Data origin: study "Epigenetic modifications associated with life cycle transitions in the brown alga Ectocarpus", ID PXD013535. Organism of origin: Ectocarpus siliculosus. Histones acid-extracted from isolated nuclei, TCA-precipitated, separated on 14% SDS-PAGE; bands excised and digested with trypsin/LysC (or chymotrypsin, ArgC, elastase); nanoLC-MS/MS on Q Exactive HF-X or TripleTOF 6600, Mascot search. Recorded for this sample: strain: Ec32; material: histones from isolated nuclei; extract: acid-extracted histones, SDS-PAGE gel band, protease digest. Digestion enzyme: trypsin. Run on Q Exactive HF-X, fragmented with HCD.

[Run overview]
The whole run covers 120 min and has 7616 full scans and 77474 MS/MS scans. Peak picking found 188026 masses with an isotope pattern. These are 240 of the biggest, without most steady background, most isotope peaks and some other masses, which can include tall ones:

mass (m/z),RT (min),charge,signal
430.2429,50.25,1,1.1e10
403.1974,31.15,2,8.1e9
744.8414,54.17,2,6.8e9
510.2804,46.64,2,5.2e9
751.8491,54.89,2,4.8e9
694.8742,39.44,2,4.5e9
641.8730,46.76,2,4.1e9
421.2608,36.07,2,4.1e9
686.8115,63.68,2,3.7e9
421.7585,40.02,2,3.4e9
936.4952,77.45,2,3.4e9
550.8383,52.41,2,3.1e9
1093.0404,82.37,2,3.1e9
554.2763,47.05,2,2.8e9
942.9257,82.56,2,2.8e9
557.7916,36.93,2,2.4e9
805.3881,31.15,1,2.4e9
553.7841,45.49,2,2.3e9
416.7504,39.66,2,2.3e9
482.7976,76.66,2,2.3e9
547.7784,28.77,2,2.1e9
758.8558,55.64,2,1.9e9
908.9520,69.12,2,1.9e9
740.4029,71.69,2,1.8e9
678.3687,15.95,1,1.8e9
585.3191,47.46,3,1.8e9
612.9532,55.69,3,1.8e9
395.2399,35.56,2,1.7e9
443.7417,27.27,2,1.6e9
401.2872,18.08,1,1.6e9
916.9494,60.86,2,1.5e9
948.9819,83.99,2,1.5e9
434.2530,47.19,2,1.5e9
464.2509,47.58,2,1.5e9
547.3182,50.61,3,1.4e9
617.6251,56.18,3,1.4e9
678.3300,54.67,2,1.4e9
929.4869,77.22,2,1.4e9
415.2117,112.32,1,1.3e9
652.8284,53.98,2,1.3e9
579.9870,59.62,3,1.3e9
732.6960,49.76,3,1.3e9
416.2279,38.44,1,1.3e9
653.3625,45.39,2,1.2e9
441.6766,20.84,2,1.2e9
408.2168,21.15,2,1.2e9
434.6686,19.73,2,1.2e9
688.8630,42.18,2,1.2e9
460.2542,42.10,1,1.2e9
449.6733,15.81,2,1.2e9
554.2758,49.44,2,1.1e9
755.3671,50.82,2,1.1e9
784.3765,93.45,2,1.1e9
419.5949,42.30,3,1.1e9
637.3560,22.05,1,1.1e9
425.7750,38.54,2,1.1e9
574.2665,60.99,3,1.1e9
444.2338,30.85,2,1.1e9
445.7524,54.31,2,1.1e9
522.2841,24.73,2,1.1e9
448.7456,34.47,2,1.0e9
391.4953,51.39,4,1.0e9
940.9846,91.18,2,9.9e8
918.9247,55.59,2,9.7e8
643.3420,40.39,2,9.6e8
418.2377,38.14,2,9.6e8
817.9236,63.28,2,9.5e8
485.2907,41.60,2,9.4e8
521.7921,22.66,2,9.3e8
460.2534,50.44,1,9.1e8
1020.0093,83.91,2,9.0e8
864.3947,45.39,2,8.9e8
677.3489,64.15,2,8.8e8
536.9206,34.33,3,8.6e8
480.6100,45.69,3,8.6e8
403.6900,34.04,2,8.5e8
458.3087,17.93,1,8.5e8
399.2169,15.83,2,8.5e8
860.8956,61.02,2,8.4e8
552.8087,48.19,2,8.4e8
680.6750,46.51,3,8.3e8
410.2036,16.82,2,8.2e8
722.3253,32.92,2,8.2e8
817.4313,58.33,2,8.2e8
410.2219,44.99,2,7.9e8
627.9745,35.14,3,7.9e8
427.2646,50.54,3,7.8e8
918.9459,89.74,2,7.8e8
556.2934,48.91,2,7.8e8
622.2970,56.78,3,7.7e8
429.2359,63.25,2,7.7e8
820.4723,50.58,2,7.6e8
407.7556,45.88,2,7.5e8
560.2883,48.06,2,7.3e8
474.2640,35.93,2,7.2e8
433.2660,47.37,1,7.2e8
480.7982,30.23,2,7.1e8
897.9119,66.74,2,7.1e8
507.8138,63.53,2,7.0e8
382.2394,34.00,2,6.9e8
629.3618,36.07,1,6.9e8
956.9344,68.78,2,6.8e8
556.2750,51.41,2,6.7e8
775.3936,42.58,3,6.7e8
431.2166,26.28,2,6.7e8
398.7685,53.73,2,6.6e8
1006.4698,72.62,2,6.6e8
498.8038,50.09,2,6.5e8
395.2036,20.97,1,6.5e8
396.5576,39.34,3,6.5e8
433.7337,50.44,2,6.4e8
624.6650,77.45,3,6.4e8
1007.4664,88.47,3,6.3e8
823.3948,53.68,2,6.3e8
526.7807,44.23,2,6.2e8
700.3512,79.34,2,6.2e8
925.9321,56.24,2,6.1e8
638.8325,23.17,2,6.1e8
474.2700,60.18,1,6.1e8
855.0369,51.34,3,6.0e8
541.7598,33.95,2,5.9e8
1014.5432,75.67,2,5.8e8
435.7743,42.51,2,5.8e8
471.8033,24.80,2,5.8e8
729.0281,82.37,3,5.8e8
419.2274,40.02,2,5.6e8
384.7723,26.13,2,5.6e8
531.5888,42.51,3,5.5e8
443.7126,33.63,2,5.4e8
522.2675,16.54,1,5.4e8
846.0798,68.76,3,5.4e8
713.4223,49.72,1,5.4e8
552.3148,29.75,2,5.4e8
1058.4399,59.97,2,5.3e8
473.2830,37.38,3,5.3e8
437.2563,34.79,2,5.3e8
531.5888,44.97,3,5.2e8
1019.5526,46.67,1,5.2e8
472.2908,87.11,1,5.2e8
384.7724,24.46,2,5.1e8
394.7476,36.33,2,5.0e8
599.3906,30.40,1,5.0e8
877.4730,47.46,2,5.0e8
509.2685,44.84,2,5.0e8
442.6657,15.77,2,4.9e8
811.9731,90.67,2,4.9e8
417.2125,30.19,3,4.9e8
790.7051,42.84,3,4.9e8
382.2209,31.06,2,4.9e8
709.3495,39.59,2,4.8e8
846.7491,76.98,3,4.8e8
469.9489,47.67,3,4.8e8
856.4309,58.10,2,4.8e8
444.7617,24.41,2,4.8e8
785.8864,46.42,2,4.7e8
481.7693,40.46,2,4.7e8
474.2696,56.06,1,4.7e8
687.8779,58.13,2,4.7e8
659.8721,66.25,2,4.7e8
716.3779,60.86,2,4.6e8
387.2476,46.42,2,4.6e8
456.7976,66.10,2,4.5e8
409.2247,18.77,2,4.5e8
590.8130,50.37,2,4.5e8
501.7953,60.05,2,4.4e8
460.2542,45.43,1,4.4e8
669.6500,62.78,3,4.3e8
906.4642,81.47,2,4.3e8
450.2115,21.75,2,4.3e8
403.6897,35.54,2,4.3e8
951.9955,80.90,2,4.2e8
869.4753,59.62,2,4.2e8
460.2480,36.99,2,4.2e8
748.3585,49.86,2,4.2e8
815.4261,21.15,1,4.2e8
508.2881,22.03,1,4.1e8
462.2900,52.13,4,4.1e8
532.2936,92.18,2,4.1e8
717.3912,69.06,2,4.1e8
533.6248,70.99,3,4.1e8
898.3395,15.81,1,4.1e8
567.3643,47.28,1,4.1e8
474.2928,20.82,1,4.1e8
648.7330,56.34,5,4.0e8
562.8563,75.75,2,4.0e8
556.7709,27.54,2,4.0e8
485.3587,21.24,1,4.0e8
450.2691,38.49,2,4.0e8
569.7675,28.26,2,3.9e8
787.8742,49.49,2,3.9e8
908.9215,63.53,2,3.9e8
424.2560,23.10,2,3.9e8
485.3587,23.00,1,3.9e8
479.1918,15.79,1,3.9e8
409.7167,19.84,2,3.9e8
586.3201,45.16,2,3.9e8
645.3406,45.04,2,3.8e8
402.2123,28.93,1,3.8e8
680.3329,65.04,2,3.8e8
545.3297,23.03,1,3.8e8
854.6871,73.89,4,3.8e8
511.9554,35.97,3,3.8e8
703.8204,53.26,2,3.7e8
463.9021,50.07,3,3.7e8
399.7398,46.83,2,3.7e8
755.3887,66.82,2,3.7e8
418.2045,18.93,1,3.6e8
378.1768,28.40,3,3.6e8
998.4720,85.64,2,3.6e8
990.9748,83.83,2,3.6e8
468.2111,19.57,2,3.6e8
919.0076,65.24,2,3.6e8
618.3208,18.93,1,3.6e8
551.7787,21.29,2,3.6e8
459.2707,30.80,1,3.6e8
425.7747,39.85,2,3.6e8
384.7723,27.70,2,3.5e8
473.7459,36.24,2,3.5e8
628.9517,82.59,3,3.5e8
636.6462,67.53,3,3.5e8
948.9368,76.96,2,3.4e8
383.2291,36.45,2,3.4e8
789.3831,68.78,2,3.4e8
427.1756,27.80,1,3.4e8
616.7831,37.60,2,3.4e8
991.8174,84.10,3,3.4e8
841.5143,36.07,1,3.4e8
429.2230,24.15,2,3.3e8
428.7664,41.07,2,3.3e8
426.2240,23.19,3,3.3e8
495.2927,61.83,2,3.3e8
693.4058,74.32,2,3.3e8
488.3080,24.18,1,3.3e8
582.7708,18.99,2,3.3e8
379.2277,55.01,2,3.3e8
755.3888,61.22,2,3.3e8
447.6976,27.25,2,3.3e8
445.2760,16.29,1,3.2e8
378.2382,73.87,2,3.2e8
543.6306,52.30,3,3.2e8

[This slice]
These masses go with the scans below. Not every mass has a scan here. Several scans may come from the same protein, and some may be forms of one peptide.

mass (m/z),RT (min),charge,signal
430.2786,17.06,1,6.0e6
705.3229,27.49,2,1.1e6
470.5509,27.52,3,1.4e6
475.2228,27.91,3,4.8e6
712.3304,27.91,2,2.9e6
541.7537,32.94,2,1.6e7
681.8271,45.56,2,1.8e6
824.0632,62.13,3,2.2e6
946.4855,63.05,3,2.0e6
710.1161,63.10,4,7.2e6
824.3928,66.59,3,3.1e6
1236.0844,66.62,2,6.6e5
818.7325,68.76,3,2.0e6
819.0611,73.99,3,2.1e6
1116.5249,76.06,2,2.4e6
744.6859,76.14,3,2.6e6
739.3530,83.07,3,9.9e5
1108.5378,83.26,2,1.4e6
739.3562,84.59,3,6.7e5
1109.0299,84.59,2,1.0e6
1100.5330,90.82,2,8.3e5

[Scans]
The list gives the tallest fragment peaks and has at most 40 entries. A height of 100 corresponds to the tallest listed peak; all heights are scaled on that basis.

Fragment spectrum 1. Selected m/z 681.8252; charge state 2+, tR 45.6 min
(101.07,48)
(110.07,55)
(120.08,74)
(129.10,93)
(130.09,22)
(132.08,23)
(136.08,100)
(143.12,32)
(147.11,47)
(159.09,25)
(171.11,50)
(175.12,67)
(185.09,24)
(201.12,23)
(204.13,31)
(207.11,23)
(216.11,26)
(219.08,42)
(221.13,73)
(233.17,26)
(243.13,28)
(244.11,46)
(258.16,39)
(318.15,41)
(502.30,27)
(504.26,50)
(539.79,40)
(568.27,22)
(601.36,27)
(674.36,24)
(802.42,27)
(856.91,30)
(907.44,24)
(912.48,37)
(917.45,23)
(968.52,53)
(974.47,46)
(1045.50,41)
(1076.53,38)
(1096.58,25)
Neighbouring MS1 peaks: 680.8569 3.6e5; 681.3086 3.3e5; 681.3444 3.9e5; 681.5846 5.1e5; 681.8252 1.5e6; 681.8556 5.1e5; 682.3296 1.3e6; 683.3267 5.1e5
Peptide call: VAM[+15.9949]AGN[+0.9840]GAGIWNGK
Estimated confidence: 0.99
Protein: Adhesin-like protein (Esi_0238_0014, D7FSQ1)
Marked peaks: 129.10 -> y1-H2O, 130.09 -> y1-NH3, 143.12 -> a2, 147.11 -> y1, 159.09 -> W immonium, 171.11 -> b2, 204.13 -> y2, 318.15 -> b3, 504.26 -> y4, 674.36 -> y6, 802.42 -> y8, 917.45 -> y9, 974.47 -> y10, 1045.50 -> y11

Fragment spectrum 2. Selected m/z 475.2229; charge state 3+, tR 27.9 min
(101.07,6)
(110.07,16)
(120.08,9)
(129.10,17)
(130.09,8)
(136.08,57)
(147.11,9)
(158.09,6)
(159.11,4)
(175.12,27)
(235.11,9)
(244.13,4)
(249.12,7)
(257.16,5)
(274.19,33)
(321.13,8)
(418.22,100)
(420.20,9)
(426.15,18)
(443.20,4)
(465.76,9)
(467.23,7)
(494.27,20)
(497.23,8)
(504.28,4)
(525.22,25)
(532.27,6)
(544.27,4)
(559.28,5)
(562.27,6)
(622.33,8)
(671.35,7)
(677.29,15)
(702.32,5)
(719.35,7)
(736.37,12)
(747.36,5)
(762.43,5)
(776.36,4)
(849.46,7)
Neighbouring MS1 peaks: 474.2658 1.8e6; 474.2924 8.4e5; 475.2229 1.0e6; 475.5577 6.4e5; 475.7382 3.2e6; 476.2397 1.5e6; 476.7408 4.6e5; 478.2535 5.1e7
Peptide call: HGGC[+71.0371]VYNQGYVR
Estimated confidence: 0.70
Other contenders: something unlisted (prob. 0.30)
Protein: Adhesin-like protein (Esi_0238_0014, D7FSQ1), if the peptide is right
Marked peaks: 101.07 -> Q immonium, 110.07 -> H immonium, 136.08 -> Y immonium, 158.09 -> y1-NH3, 175.12 -> y1, 257.16 -> y2-NH3, 274.19 -> y2, 426.15 -> b4, 494.27 -> y4, 497.23 -> a5, 525.22 -> b5, 622.33 -> y5, 719.35 -> y6-NH3, 736.37 -> y6

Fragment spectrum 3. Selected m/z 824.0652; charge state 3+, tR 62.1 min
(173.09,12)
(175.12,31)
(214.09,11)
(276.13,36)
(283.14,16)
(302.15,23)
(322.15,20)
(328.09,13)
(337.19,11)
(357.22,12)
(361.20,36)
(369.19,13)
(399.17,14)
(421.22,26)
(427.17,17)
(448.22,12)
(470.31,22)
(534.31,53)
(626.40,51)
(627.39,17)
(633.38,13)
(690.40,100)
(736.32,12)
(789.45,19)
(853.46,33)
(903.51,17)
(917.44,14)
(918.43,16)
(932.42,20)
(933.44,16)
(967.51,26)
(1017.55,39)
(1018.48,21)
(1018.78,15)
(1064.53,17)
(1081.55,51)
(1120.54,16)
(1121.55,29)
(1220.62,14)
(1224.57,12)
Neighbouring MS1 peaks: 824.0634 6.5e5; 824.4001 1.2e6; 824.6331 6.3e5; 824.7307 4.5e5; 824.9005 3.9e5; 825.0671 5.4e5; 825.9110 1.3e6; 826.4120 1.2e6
Peptide call: ATFQSNSGPGNGGTINNYGVLVM[+15.9949]R
Estimated confidence: 0.99
Protein: Adhesin-like protein (Esi_0238_0014, D7FSQ1)
Marked peaks: 173.09 -> b2, 175.12 -> y1, 276.13 -> int. FQ, 302.15 -> b3-H2O, 322.15 -> y2, 337.19 -> y6-NH3++, 357.22 -> y3-CH4SO, 421.22 -> y3, 448.22 -> b4, 470.31 -> y4-CH4SO, 534.31 -> y4, 626.40 -> y6-CH4SO, 633.38 -> y5, 690.40 -> y6, 853.46 -> y7, 967.51 -> y8, 1017.55 -> y9-CH4SO, 1064.53 -> y9-NH3, 1081.55 -> y9

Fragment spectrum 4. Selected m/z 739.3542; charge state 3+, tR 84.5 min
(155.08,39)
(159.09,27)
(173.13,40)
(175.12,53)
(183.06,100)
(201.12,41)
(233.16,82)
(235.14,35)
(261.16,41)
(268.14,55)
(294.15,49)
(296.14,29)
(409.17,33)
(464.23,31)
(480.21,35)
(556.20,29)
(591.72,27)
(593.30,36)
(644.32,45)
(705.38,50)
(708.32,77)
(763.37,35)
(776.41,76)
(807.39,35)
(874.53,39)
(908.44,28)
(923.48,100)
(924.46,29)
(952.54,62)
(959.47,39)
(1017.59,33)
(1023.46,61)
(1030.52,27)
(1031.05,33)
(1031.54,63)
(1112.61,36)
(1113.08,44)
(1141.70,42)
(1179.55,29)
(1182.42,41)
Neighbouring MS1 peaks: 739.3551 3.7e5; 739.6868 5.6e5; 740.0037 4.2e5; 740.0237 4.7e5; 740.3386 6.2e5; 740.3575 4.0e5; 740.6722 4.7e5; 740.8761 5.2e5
Peptide call: FLSSVSMDGIGVDTVDLADM[+15.9949]K
Estimated confidence: 0.99
Protein: Adhesin-like protein (Esi_0238_0014, D7FSQ1)
Marked peaks: 233.16 -> a2, 261.16 -> b2, 294.15 -> y2, 409.17 -> y3, 480.21 -> y4, 593.30 -> y5, 644.32 -> y6-CH4SO, 708.32 -> y6, 807.39 -> y7, 908.44 -> y8, 959.47 -> y9-CH4SO, 1023.46 -> y9, 1179.55 -> y11
Another precursor seems to contribute: DM[+15.9949]HAM[+15.9949]SMFGAALFALQTESK, 3+, precursor 740.00. Ions: 464.23 -> y4, 705.38 -> y6, 776.41 -> y7, 923.48 -> y8

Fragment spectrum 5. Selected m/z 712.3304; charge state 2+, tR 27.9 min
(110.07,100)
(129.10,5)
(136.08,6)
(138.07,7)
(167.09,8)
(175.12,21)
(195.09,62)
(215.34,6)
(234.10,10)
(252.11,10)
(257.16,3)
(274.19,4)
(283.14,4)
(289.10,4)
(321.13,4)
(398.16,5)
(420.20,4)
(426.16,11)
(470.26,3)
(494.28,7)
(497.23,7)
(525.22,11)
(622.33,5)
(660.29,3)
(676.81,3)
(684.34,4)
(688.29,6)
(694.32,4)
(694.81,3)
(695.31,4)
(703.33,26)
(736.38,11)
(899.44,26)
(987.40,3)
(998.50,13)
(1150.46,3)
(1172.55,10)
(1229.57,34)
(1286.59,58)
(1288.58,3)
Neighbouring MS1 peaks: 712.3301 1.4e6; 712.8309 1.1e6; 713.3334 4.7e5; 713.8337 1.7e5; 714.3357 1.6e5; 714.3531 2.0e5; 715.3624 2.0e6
Peptide call: HGGC[+71.0371]VYNQGYVR
Estimated confidence: 0.90
Protein: Adhesin-like protein (Esi_0238_0014, D7FSQ1)
Marked peaks: 110.07 -> H immonium, 136.08 -> Y immonium, 167.09 -> a2, 175.12 -> y1, 195.09 -> b2, 234.10 -> b3-H2O, 252.11 -> b3, 257.16 -> y2-NH3, 274.19 -> y2, 289.10 -> int. GGC[+71.0371], 398.16 -> a4, 426.16 -> b4, 494.28 -> y4, 497.23 -> a5, 525.22 -> b5, 622.33 -> y5, 660.29 -> a6, 688.29 -> b6, 703.33 -> p-H2O++, 736.38 -> y6, 899.44 -> y7, 998.50 -> y8, 1150.46 -> b10, 1172.55 -> y9, 1229.57 -> y10, 1286.59 -> y11

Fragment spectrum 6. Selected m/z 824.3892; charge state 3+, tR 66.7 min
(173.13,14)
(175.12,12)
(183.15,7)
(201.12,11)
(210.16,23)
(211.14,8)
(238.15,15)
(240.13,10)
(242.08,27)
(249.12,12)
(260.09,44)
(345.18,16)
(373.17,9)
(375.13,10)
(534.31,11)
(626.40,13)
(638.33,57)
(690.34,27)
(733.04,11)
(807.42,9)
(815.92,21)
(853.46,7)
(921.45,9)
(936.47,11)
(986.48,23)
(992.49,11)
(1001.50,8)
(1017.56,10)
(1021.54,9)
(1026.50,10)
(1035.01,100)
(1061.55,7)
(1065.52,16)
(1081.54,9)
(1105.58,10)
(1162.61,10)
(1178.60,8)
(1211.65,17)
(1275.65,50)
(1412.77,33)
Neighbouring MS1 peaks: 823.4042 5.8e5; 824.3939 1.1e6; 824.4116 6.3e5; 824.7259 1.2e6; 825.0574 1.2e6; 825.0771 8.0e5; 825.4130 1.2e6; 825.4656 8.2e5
Peptide call: ATFQSNSGPGN[+0.9840]GGTINNYGVLVM[+15.9949]R
Estimated confidence: 0.45
Other contenders: ATFQSN[+0.9840]SGPGNGGTINNYGVLVM[+15.9949]R (prob. 0.10); something unlisted (prob. 0.45)
Protein: Adhesin-like protein (Esi_0238_0014, D7FSQ1), if the peptide is right
Marked peaks under the best match: 175.12 -> y1, 534.31 -> y4, 626.40 -> y6-CH4SO, 853.46 -> y7, 1081.54 -> y9

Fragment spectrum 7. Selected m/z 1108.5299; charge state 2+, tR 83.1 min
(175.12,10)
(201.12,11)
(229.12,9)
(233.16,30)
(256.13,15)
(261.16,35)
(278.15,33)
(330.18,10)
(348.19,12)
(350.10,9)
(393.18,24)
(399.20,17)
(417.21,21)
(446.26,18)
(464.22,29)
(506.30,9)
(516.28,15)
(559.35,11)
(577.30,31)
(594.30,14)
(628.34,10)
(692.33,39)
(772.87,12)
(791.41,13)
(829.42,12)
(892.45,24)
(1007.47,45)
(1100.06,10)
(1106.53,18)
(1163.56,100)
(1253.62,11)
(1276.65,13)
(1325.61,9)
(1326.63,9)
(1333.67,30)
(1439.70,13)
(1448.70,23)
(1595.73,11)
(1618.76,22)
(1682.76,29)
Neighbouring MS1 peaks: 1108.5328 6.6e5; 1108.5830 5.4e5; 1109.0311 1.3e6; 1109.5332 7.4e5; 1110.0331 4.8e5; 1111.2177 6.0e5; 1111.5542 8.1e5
Peptide call: FLSSVSM[+15.9949]DGIGVDTVDLADMK
Estimated confidence: 0.99
Protein: Adhesin-like protein (Esi_0238_0014, D7FSQ1)
Marked peaks: 201.12 -> int. LS, 229.12 -> int. DL, 233.16 -> a2, 261.16 -> b2, 278.15 -> y2, 330.18 -> b3-H2O, 348.19 -> b3, 350.10 -> int. SM[+15.9949]D, 393.18 -> y3, 417.21 -> b4-H2O, 464.22 -> y4, 516.28 -> b5-H2O, 577.30 -> y5, 692.33 -> y6, 892.45 -> y8, 1007.47 -> y9, 1163.56 -> y11, 1276.65 -> y12, 1333.67 -> y13, 1448.70 -> y14, 1595.73 -> y15, 1618.76 -> y16-CH4SO, 1682.76 -> y16

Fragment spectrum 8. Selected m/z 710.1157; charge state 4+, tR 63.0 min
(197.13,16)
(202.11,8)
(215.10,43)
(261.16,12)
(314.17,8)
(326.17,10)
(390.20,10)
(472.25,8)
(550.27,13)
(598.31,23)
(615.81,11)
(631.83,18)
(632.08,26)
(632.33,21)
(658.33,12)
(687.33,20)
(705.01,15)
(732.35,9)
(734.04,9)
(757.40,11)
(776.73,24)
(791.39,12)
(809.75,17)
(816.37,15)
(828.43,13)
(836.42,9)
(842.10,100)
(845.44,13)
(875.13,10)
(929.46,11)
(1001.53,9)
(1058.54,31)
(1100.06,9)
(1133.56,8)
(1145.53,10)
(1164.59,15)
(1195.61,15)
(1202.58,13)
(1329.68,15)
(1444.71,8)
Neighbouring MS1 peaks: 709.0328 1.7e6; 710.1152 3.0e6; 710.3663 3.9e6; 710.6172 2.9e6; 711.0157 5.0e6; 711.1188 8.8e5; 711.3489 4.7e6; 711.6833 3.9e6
Peptide call: VDVPVEFTGDRTQVVHGGVLNVEEGGK
Estimated confidence: 0.99
Protein: Adhesin-like protein (Esi_0238_0014, D7FSQ1)
Marked peaks: 197.13 -> int. VP, 215.10 -> b2, 261.16 -> y3, 314.17 -> b3, 326.17 -> int. PVE, 390.20 -> y4, 598.31 -> y12++, 631.83 -> y24++++, 632.08 -> y24++++ iso1, 632.33 -> y24++++ iso2, 732.35 -> y7, 776.73 -> y22+++, 809.75 -> y23+++, 842.10 -> y24+++, 845.44 -> y8, 875.13 -> y25+++, 1001.53 -> y10, 1058.54 -> y11, 1100.06 -> y21++, 1164.59 -> y22++, 1195.61 -> y12, 1444.71 -> b13
Another precursor seems to contribute: RSLDWVASASELEHFNNR, 3+, precursor 711.02. Ions: 472.25 -> b4, 550.27 -> y4, 658.33 -> b5, 687.33 -> y5, 757.40 -> b6, 816.37 -> y6, 828.43 -> b7, 929.46 -> y7, 1145.53 -> y9, 1202.58 -> b11

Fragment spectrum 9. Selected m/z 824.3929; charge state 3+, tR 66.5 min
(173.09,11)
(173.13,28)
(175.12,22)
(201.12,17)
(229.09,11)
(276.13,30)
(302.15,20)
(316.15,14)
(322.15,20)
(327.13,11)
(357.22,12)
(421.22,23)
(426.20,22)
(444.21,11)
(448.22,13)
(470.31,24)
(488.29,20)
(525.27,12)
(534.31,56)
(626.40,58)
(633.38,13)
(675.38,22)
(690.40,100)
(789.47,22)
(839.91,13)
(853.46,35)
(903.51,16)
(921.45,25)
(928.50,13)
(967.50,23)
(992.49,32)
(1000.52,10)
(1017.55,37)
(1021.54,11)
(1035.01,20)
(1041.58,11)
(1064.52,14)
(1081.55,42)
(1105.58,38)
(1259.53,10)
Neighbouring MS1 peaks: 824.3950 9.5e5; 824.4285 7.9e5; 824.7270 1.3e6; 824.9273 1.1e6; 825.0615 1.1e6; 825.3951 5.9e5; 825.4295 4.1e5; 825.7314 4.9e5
Relative to scan 3, this peptide measures about 0.98 Da heavier. Shared peaks include that scan's y2, y3, y4, y5, y6, y7, y8 and y9.
Peptide call: ATFQSNSGPGN[+0.9840]GGTINNYGVLVM[+15.9949]R
Estimated confidence: 0.85
Other contenders: something unlisted (prob. 0.15)
Protein: Adhesin-like protein (Esi_0238_0014, D7FSQ1)
Marked peaks: 173.09 -> b2, 175.12 -> y1, 229.09 -> int. NN, 276.13 -> int. FQ, 302.15 -> b3-H2O, 322.15 -> y2, 327.13 -> int. GPGN[+0.9840], 357.22 -> y3-CH4SO, 421.22 -> y3, 448.22 -> b4, 470.31 -> y4-CH4SO, 534.31 -> y4, 626.40 -> y6-CH4SO, 633.38 -> y5, 690.40 -> y6, 839.91 -> y16++, 853.46 -> y7, 903.51 -> y8-CH4SO, 967.50 -> y8, 1017.55 -> y9-CH4SO, 1064.52 -> y9-NH3, 1081.55 -> y9, 1259.53 -> b14-H2O

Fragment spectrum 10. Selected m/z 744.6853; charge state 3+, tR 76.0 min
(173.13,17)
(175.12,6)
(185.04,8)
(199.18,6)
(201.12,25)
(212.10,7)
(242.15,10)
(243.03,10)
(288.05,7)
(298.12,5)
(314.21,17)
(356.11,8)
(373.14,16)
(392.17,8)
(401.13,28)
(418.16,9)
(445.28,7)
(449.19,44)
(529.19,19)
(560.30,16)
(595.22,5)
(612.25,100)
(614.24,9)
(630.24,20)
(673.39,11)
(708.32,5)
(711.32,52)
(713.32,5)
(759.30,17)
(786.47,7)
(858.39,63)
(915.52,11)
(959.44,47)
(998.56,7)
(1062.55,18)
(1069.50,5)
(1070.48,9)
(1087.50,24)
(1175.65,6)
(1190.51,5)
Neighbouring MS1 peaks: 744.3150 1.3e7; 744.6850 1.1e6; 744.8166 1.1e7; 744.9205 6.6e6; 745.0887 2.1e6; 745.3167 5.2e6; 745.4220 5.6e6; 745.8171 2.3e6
Peptide call: FLSSVSM[+15.9949]DGIGVDTVDLADM[+15.9949]K
Estimated confidence: 0.60
Other contenders: something unlisted (prob. 0.40)
Protein: Adhesin-like protein (Esi_0238_0014, D7FSQ1), if the peptide is right
Marked peaks: 708.32 -> y6

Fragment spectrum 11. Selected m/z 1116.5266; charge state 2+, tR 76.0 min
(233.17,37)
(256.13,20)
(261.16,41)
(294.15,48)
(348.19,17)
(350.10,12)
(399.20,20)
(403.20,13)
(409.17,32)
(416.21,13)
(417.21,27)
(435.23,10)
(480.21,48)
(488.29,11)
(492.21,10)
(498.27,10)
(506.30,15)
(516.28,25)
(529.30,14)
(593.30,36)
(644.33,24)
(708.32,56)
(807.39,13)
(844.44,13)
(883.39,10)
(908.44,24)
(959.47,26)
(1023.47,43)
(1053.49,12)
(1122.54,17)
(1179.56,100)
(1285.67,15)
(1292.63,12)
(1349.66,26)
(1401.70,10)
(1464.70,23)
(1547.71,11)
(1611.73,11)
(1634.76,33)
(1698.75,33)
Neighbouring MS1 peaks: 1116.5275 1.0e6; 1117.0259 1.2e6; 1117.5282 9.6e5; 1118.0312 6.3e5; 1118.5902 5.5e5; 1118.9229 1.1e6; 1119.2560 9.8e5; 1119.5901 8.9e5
Relative to scan 7, this peptide measures about 15.99 Da heavier. Shared peaks include scan 7's b2 and b3. Shifted by that mass: that scan's y2 to 294.15, y3 to 409.17, y4 to 480.21, y5 to 593.30, y6 to 708.32.
Peptide call: FLSSVSM[+15.9949]DGIGVDTVDLADM[+15.9949]K
Estimated confidence: 0.99
Protein: Adhesin-like protein (Esi_0238_0014, D7FSQ1)
Marked peaks: 233.17 -> a2, 261.16 -> b2, 294.15 -> y2, 348.19 -> b3, 350.10 -> int. SM[+15.9949]D, 409.17 -> y3, 416.21 -> y4-CH4SO, 417.21 -> b4-H2O, 435.23 -> b4, 480.21 -> y4, 516.28 -> b5-H2O, 529.30 -> y5-CH4SO, 593.30 -> y5, 644.33 -> y6-CH4SO, 708.32 -> y6, 807.39 -> y7, 844.44 -> y8-CH4SO, 883.39 -> b8, 908.44 -> y8, 959.47 -> y9-CH4SO, 1023.47 -> y9, 1053.49 -> b10, 1122.54 -> y10, 1179.56 -> y11, 1285.67 -> y13-CH4SO, 1292.63 -> y12, 1349.66 -> y13, 1464.70 -> y14, 1611.73 -> y15, 1634.76 -> y16-CH4SO, 1698.75 -> y16

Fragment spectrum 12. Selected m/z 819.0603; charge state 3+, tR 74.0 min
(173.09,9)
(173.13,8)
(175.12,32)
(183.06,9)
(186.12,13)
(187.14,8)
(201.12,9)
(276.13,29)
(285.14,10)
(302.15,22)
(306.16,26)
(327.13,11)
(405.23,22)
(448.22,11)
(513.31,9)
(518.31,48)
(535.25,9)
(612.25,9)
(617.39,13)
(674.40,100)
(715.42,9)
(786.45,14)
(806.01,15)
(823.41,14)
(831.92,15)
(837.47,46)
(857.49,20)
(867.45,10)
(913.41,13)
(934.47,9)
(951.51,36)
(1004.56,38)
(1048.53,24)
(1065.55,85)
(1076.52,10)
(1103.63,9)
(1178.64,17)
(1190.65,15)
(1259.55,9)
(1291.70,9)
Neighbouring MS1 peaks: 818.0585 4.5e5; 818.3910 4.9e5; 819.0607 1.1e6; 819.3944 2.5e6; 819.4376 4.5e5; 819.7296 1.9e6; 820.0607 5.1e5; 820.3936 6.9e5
Relative to scan 9, the neutral mass is about 16.00 Da lighter. Shared peaks include that scan's b2, b4 and y1. Shifted by that mass: that scan's y2 to 306.16, y3 to 405.23, y4 to 518.31, y5 to 617.39, y6 to 674.40.
Peptide call: ATFQSNSGPGN[+0.9840]GGTINNYGVLVMR
Estimated confidence: 0.90
Protein: Adhesin-like protein (Esi_0238_0014, D7FSQ1)
Marked peaks: 173.09 -> b2, 175.12 -> y1, 276.13 -> int. FQ, 302.15 -> b3-H2O, 306.16 -> y2, 327.13 -> int. GPGN[+0.9840], 405.23 -> y3, 448.22 -> b4, 518.31 -> y4, 535.25 -> b5, 617.39 -> y5, 674.40 -> y6, 823.41 -> y16-NH3++, 831.92 -> y16++, 837.47 -> y7, 951.51 -> y8, 1048.53 -> y9-NH3, 1065.55 -> y9, 1178.64 -> y10

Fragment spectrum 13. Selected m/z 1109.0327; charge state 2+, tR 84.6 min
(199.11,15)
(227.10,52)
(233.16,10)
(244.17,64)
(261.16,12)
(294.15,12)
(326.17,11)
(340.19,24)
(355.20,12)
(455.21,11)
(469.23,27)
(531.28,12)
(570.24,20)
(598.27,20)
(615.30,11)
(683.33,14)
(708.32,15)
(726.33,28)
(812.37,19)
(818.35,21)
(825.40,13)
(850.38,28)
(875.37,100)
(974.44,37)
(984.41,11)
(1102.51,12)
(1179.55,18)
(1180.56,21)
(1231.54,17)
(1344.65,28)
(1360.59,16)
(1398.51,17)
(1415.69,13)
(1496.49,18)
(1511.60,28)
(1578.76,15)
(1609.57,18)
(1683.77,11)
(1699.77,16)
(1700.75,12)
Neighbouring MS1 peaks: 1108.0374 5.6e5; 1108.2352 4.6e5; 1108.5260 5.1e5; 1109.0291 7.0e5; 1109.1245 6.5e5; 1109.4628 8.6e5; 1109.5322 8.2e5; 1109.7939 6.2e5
Peptide call: FLSSVSMDGIGVDTVDLADM[+15.9949]K with an M+1 precursor
Estimated confidence: 0.60
Other contenders: something unlisted (prob. 0.40)
Protein: Adhesin-like protein (Esi_0238_0014, D7FSQ1), if the peptide is right
Marked peaks: 233.16 -> a2, 261.16 -> b2, 294.15 -> y2, 708.32 -> y6, 1179.55 -> y11, 1180.56 -> y11 iso1

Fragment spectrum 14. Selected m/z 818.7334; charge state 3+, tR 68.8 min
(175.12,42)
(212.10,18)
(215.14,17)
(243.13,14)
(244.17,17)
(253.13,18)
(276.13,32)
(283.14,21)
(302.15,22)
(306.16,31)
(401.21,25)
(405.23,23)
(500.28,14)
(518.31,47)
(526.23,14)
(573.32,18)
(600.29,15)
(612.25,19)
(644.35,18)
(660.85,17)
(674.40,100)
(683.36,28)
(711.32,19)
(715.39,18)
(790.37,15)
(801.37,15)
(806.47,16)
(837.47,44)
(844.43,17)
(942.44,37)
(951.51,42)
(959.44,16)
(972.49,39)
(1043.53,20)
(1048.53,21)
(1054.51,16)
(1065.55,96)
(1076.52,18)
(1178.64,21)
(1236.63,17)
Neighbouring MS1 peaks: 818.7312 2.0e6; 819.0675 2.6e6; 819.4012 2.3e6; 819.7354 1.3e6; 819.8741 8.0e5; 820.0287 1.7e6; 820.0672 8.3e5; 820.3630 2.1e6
Compared with scan 12, the neutral mass is about 0.98 Da lighter. Shared peaks include that scan's y2, y3, y4, y6, y7, y8, y9 and y10.
Peptide call: ATFQSNSGPGNGGTINNYGVLVMR
Estimated confidence: 0.90
Protein: Adhesin-like protein (Esi_0238_0014, D7FSQ1)
Marked peaks: 175.12 -> y1, 212.10 -> int. GPG, 215.14 -> int. TI, 276.13 -> int. FQ, 302.15 -> b3-H2O, 306.16 -> y2, 405.23 -> y3, 518.31 -> y4, 674.40 -> y6, 837.47 -> y7, 951.51 -> y8, 1048.53 -> y9-NH3, 1065.55 -> y9, 1178.64 -> y10

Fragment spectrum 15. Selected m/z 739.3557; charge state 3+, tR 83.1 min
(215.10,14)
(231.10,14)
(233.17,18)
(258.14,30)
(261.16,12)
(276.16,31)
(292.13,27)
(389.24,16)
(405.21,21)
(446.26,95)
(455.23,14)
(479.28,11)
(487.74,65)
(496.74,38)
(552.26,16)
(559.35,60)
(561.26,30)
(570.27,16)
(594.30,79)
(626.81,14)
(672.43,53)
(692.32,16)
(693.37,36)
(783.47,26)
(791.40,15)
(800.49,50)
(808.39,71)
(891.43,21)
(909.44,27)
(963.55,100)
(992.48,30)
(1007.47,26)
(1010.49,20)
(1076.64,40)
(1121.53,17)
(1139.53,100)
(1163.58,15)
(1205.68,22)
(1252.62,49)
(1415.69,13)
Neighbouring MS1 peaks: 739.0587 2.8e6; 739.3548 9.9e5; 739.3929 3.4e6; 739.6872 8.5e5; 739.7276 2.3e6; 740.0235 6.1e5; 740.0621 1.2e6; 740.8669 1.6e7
The same neutral mass as scan 7, at another charge and at about the same time. The peaks in common include scan 7's b2, y6, y9 and y11.
Peptide call: FLSSVSM[+15.9949]DGIGVDTVDLADMK
Estimated confidence: 0.90
Protein: Adhesin-like protein (Esi_0238_0014, D7FSQ1)
Marked peaks: 233.17 -> a2, 261.16 -> b2, 692.32 -> y6, 791.40 -> y7, 891.43 -> y17++, 1007.47 -> y9, 1163.58 -> y11
Another precursor seems to contribute: RGPPADVDTTELYQILGIEK, 3+, precursor 739.06. Ions: 276.16 -> y2, 389.24 -> y3, 446.26 -> y4, 479.28 -> b5, 559.35 -> y5, 594.30 -> b6, 672.43 -> y6, 800.49 -> y7, 808.39 -> b8, 909.44 -> b9, 963.55 -> y8, 1076.64 -> y9, 1139.53 -> b11, 1205.68 -> y10, 1252.62 -> b12, 1415.69 -> b13

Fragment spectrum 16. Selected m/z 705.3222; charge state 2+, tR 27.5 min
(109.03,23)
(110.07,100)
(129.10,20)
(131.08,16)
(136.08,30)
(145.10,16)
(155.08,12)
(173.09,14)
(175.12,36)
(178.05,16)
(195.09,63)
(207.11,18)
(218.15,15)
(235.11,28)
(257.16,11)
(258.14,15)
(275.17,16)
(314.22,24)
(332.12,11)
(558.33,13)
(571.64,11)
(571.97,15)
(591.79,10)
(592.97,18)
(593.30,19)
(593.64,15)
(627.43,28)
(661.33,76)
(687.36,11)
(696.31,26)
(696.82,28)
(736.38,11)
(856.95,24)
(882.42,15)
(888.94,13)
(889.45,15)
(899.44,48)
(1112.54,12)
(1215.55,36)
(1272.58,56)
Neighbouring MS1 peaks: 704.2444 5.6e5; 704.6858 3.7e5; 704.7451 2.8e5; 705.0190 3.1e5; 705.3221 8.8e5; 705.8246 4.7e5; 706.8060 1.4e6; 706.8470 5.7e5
Compared with scan 5, the neutral mass is about 14.02 Da lighter. Shared peaks include that scan's b2, y1, y6 and y7. Shifted by that mass: that scan's y10 to 1215.55, y11 to 1272.58.
Peptide call: HGGC[+57.0215]VYNQGYVR
Estimated confidence: 0.90
Protein: Adhesin-like protein (Esi_0238_0014, D7FSQ1)
Marked peaks: 110.07 -> H immonium, 136.08 -> Y immonium, 175.12 -> y1, 195.09 -> b2, 257.16 -> y2-NH3, 696.31 -> p-H2O++, 696.82 -> p-NH3++, 736.38 -> y6, 882.42 -> y7-NH3, 899.44 -> y7, 1215.55 -> y10, 1272.58 -> y11

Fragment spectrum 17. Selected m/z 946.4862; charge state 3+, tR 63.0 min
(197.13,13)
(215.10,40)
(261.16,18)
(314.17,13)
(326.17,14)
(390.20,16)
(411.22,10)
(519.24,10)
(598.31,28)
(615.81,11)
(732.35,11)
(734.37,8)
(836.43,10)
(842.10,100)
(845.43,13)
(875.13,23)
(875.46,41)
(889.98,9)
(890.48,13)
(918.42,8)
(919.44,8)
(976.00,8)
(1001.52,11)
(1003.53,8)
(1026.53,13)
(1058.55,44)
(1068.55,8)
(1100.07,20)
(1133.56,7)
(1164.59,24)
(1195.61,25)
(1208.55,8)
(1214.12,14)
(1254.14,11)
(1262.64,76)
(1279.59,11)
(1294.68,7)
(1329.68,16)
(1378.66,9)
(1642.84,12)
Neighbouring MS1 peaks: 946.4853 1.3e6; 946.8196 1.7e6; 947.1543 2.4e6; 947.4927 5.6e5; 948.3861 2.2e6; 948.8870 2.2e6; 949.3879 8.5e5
Same neutral mass as scan 8, at another charge and at about the same time. Recurring here: scan 8's y8, y10, y11, y12, y12++, y21++, y22++ and y24+++.
Peptide call: VDVPVEFTGDRTQVVHGGVLNVEEGGK
Estimated confidence: 0.99
Protein: Adhesin-like protein (Esi_0238_0014, D7FSQ1)
Marked peaks: 197.13 -> int. VP, 215.10 -> b2, 261.16 -> y3, 314.17 -> b3, 326.17 -> int. PVE, 390.20 -> y4, 411.22 -> b4, 519.24 -> y5, 598.31 -> y12++, 732.35 -> y7, 842.10 -> y24+++, 845.43 -> y8, 889.98 -> y17++, 976.00 -> y19++, 1001.52 -> y10, 1026.53 -> y20++, 1058.55 -> y11, 1100.07 -> y21++, 1164.59 -> y22++, 1195.61 -> y12, 1214.12 -> y23++, 1254.14 -> y24-NH3++, 1262.64 -> y24++, 1294.68 -> y13, 1642.84 -> b15

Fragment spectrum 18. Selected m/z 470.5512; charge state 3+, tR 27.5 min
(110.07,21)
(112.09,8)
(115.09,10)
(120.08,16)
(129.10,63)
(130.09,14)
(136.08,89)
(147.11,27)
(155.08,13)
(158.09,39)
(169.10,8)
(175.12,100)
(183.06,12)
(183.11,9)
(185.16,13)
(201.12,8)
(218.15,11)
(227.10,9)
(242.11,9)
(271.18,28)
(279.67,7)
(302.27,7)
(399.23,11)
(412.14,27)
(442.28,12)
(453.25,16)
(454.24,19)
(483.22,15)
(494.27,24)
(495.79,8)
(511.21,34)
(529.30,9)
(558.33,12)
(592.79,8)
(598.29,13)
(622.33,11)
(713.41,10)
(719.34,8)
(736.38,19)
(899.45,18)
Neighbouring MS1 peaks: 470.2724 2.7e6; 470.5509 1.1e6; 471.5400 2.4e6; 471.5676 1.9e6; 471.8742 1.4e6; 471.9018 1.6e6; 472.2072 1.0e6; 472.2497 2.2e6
Same neutral mass as scan 16, at another charge and at about the same time. The peaks in common include that scan's y1, y6 and y7.
Peptide call: HGGC[+57.0215]VYNQGYVR
Estimated confidence: 0.99
Protein: Adhesin-like protein (Esi_0238_0014, D7FSQ1)
Marked peaks: 110.07 -> H immonium, 112.09 -> R-NH3 immonium, 136.08 -> Y immonium, 158.09 -> y1-NH3, 175.12 -> y1, 412.14 -> b4, 483.22 -> a5, 494.27 -> y4, 511.21 -> b5, 622.33 -> y5, 719.34 -> y6-NH3, 736.38 -> y6, 899.45 -> y7

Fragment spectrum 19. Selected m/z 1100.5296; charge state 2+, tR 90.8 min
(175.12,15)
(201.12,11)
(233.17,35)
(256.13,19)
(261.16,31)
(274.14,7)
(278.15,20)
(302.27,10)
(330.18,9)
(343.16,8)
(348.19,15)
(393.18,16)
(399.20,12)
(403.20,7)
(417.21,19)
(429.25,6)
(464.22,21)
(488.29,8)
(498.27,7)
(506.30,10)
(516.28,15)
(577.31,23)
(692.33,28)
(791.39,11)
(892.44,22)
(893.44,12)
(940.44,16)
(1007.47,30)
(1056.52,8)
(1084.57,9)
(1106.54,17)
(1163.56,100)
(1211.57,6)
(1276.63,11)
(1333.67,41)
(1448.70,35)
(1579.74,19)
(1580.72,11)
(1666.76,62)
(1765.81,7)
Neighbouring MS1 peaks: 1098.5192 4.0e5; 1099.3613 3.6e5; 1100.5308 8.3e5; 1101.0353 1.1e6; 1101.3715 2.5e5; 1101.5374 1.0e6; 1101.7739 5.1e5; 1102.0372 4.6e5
Compared with scan 4, the neutral mass is about 16.00 Da lighter. Recurring here: that scan's b2. Moved by the same mass: scan 4's y2 to 278.15, y3 to 393.18, y4 to 464.22, y5 to 577.31, y6 to 692.33.
Peptide call: FLSSVSMDGIGVDTVDLADMK
Estimated confidence: 0.99
Protein: Adhesin-like protein (Esi_0238_0014, D7FSQ1)
Marked peaks: 201.12 -> int. LS, 233.17 -> a2, 256.13 -> int. SSV-H2O, 261.16 -> b2, 274.14 -> int. SSV, 278.15 -> y2, 330.18 -> b3-H2O, 343.16 -> int. DGIG, 348.19 -> b3, 393.18 -> y3, 417.21 -> b4-H2O, 464.22 -> y4, 516.28 -> b5-H2O, 577.31 -> y5, 692.33 -> y6, 791.39 -> y7, 892.44 -> y8, 1007.47 -> y9, 1106.54 -> y10, 1163.56 -> y11, 1276.63 -> y12, 1333.67 -> y13, 1448.70 -> y14, 1579.74 -> y15, 1666.76 -> y16, 1765.81 -> y17

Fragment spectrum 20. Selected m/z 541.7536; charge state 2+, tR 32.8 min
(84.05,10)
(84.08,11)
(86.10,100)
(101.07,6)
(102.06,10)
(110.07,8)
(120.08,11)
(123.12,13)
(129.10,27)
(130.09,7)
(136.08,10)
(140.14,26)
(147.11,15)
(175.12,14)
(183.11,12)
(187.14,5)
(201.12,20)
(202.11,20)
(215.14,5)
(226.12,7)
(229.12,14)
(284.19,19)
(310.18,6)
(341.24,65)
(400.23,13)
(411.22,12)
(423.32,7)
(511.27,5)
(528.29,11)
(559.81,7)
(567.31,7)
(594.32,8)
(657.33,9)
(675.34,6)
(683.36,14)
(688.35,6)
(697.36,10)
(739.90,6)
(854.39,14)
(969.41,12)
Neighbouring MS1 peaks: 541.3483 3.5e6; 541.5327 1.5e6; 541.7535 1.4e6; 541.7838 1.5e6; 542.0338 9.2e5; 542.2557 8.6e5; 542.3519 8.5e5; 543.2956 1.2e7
Peptide call: LDGDDGVTYK
Estimated confidence: 0.99
Protein: Adhesin-like protein (Esi_0238_0014, D7FSQ1)
Marked peaks: 84.08 -> K-NH3 immonium, 86.10 -> L/I immonium, 129.10 -> y1-H2O, 130.09 -> y1-NH3, 136.08 -> Y immonium, 147.11 -> y1, 201.12 -> a2, 229.12 -> b2, 310.18 -> y2, 411.22 -> y3, 567.31 -> y5, 854.39 -> y8, 969.41 -> y9

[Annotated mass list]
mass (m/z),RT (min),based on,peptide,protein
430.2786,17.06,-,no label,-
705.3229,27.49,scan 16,HGGC[+57.0215]VYNQGYVR,Adhesin-like protein (D7FSQ1)
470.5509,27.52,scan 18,HGGC[+57.0215]VYNQGYVR,Adhesin-like protein (D7FSQ1)
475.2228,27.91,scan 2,HGGC[+71.0371]VYNQGYVR (uncertain),"Adhesin-like protein (D7FSQ1), if the peptide is right"
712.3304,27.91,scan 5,HGGC[+71.0371]VYNQGYVR,Adhesin-like protein (D7FSQ1)
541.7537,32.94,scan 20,LDGDDGVTYK,Adhesin-like protein (D7FSQ1)
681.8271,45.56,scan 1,VAM[+15.9949]AGN[+0.9840]GAGIWNGK,Adhesin-like protein (D7FSQ1)
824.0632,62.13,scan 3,ATFQSNSGPGNGGTINNYGVLVM[+15.9949]R,Adhesin-like protein (D7FSQ1)
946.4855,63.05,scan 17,VDVPVEFTGDRTQVVHGGVLNVEEGGK,Adhesin-like protein (D7FSQ1)
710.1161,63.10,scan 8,VDVPVEFTGDRTQVVHGGVLNVEEGGK,Adhesin-like protein (D7FSQ1)
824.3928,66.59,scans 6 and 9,ATFQSNSGPGN[+0.9840]GGTINNYGVLVM[+15.9949]R,Adhesin-like protein (D7FSQ1)
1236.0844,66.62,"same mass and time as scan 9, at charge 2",ATFQSNSGPGN[+0.9840]GGTINNYGVLVM[+15.9949]R,Adhesin-like protein (D7FSQ1)
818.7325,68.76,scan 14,ATFQSNSGPGNGGTINNYGVLVMR,Adhesin-like protein (D7FSQ1)
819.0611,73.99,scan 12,ATFQSNSGPGN[+0.9840]GGTINNYGVLVMR,Adhesin-like protein (D7FSQ1)
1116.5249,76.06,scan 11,FLSSVSM[+15.9949]DGIGVDTVDLADM[+15.9949]K,Adhesin-like protein (D7FSQ1)
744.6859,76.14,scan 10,FLSSVSM[+15.9949]DGIGVDTVDLADM[+15.9949]K (uncertain),"Adhesin-like protein (D7FSQ1), if the peptide is right"
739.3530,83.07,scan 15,FLSSVSM[+15.9949]DGIGVDTVDLADMK,Adhesin-like protein (D7FSQ1)
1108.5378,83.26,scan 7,FLSSVSM[+15.9949]DGIGVDTVDLADMK,Adhesin-like protein (D7FSQ1)
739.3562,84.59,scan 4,FLSSVSMDGIGVDTVDLADM[+15.9949]K,Adhesin-like protein (D7FSQ1)
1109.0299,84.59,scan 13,FLSSVSMDGIGVDTVDLADM[+15.9949]K with an M+1 precursor (uncertain),"Adhesin-like protein (D7FSQ1), if the peptide is right"
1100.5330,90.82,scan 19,FLSSVSMDGIGVDTVDLADMK,Adhesin-like protein (D7FSQ1)

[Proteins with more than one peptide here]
- Scans 1, 3, 4, 5, 7, 8, 9, 11, 12, 14, 15, 16, 17, 18, 19 and 20: 6 peptides of Adhesin-like protein (Esi_0238_0014, D7FSQ1). These scans cover residues 73-82, 98-124, 127-159, 180-193 and 268-291 of its 388 residues. Scans 2, 6, 10 and 13 may belong here too.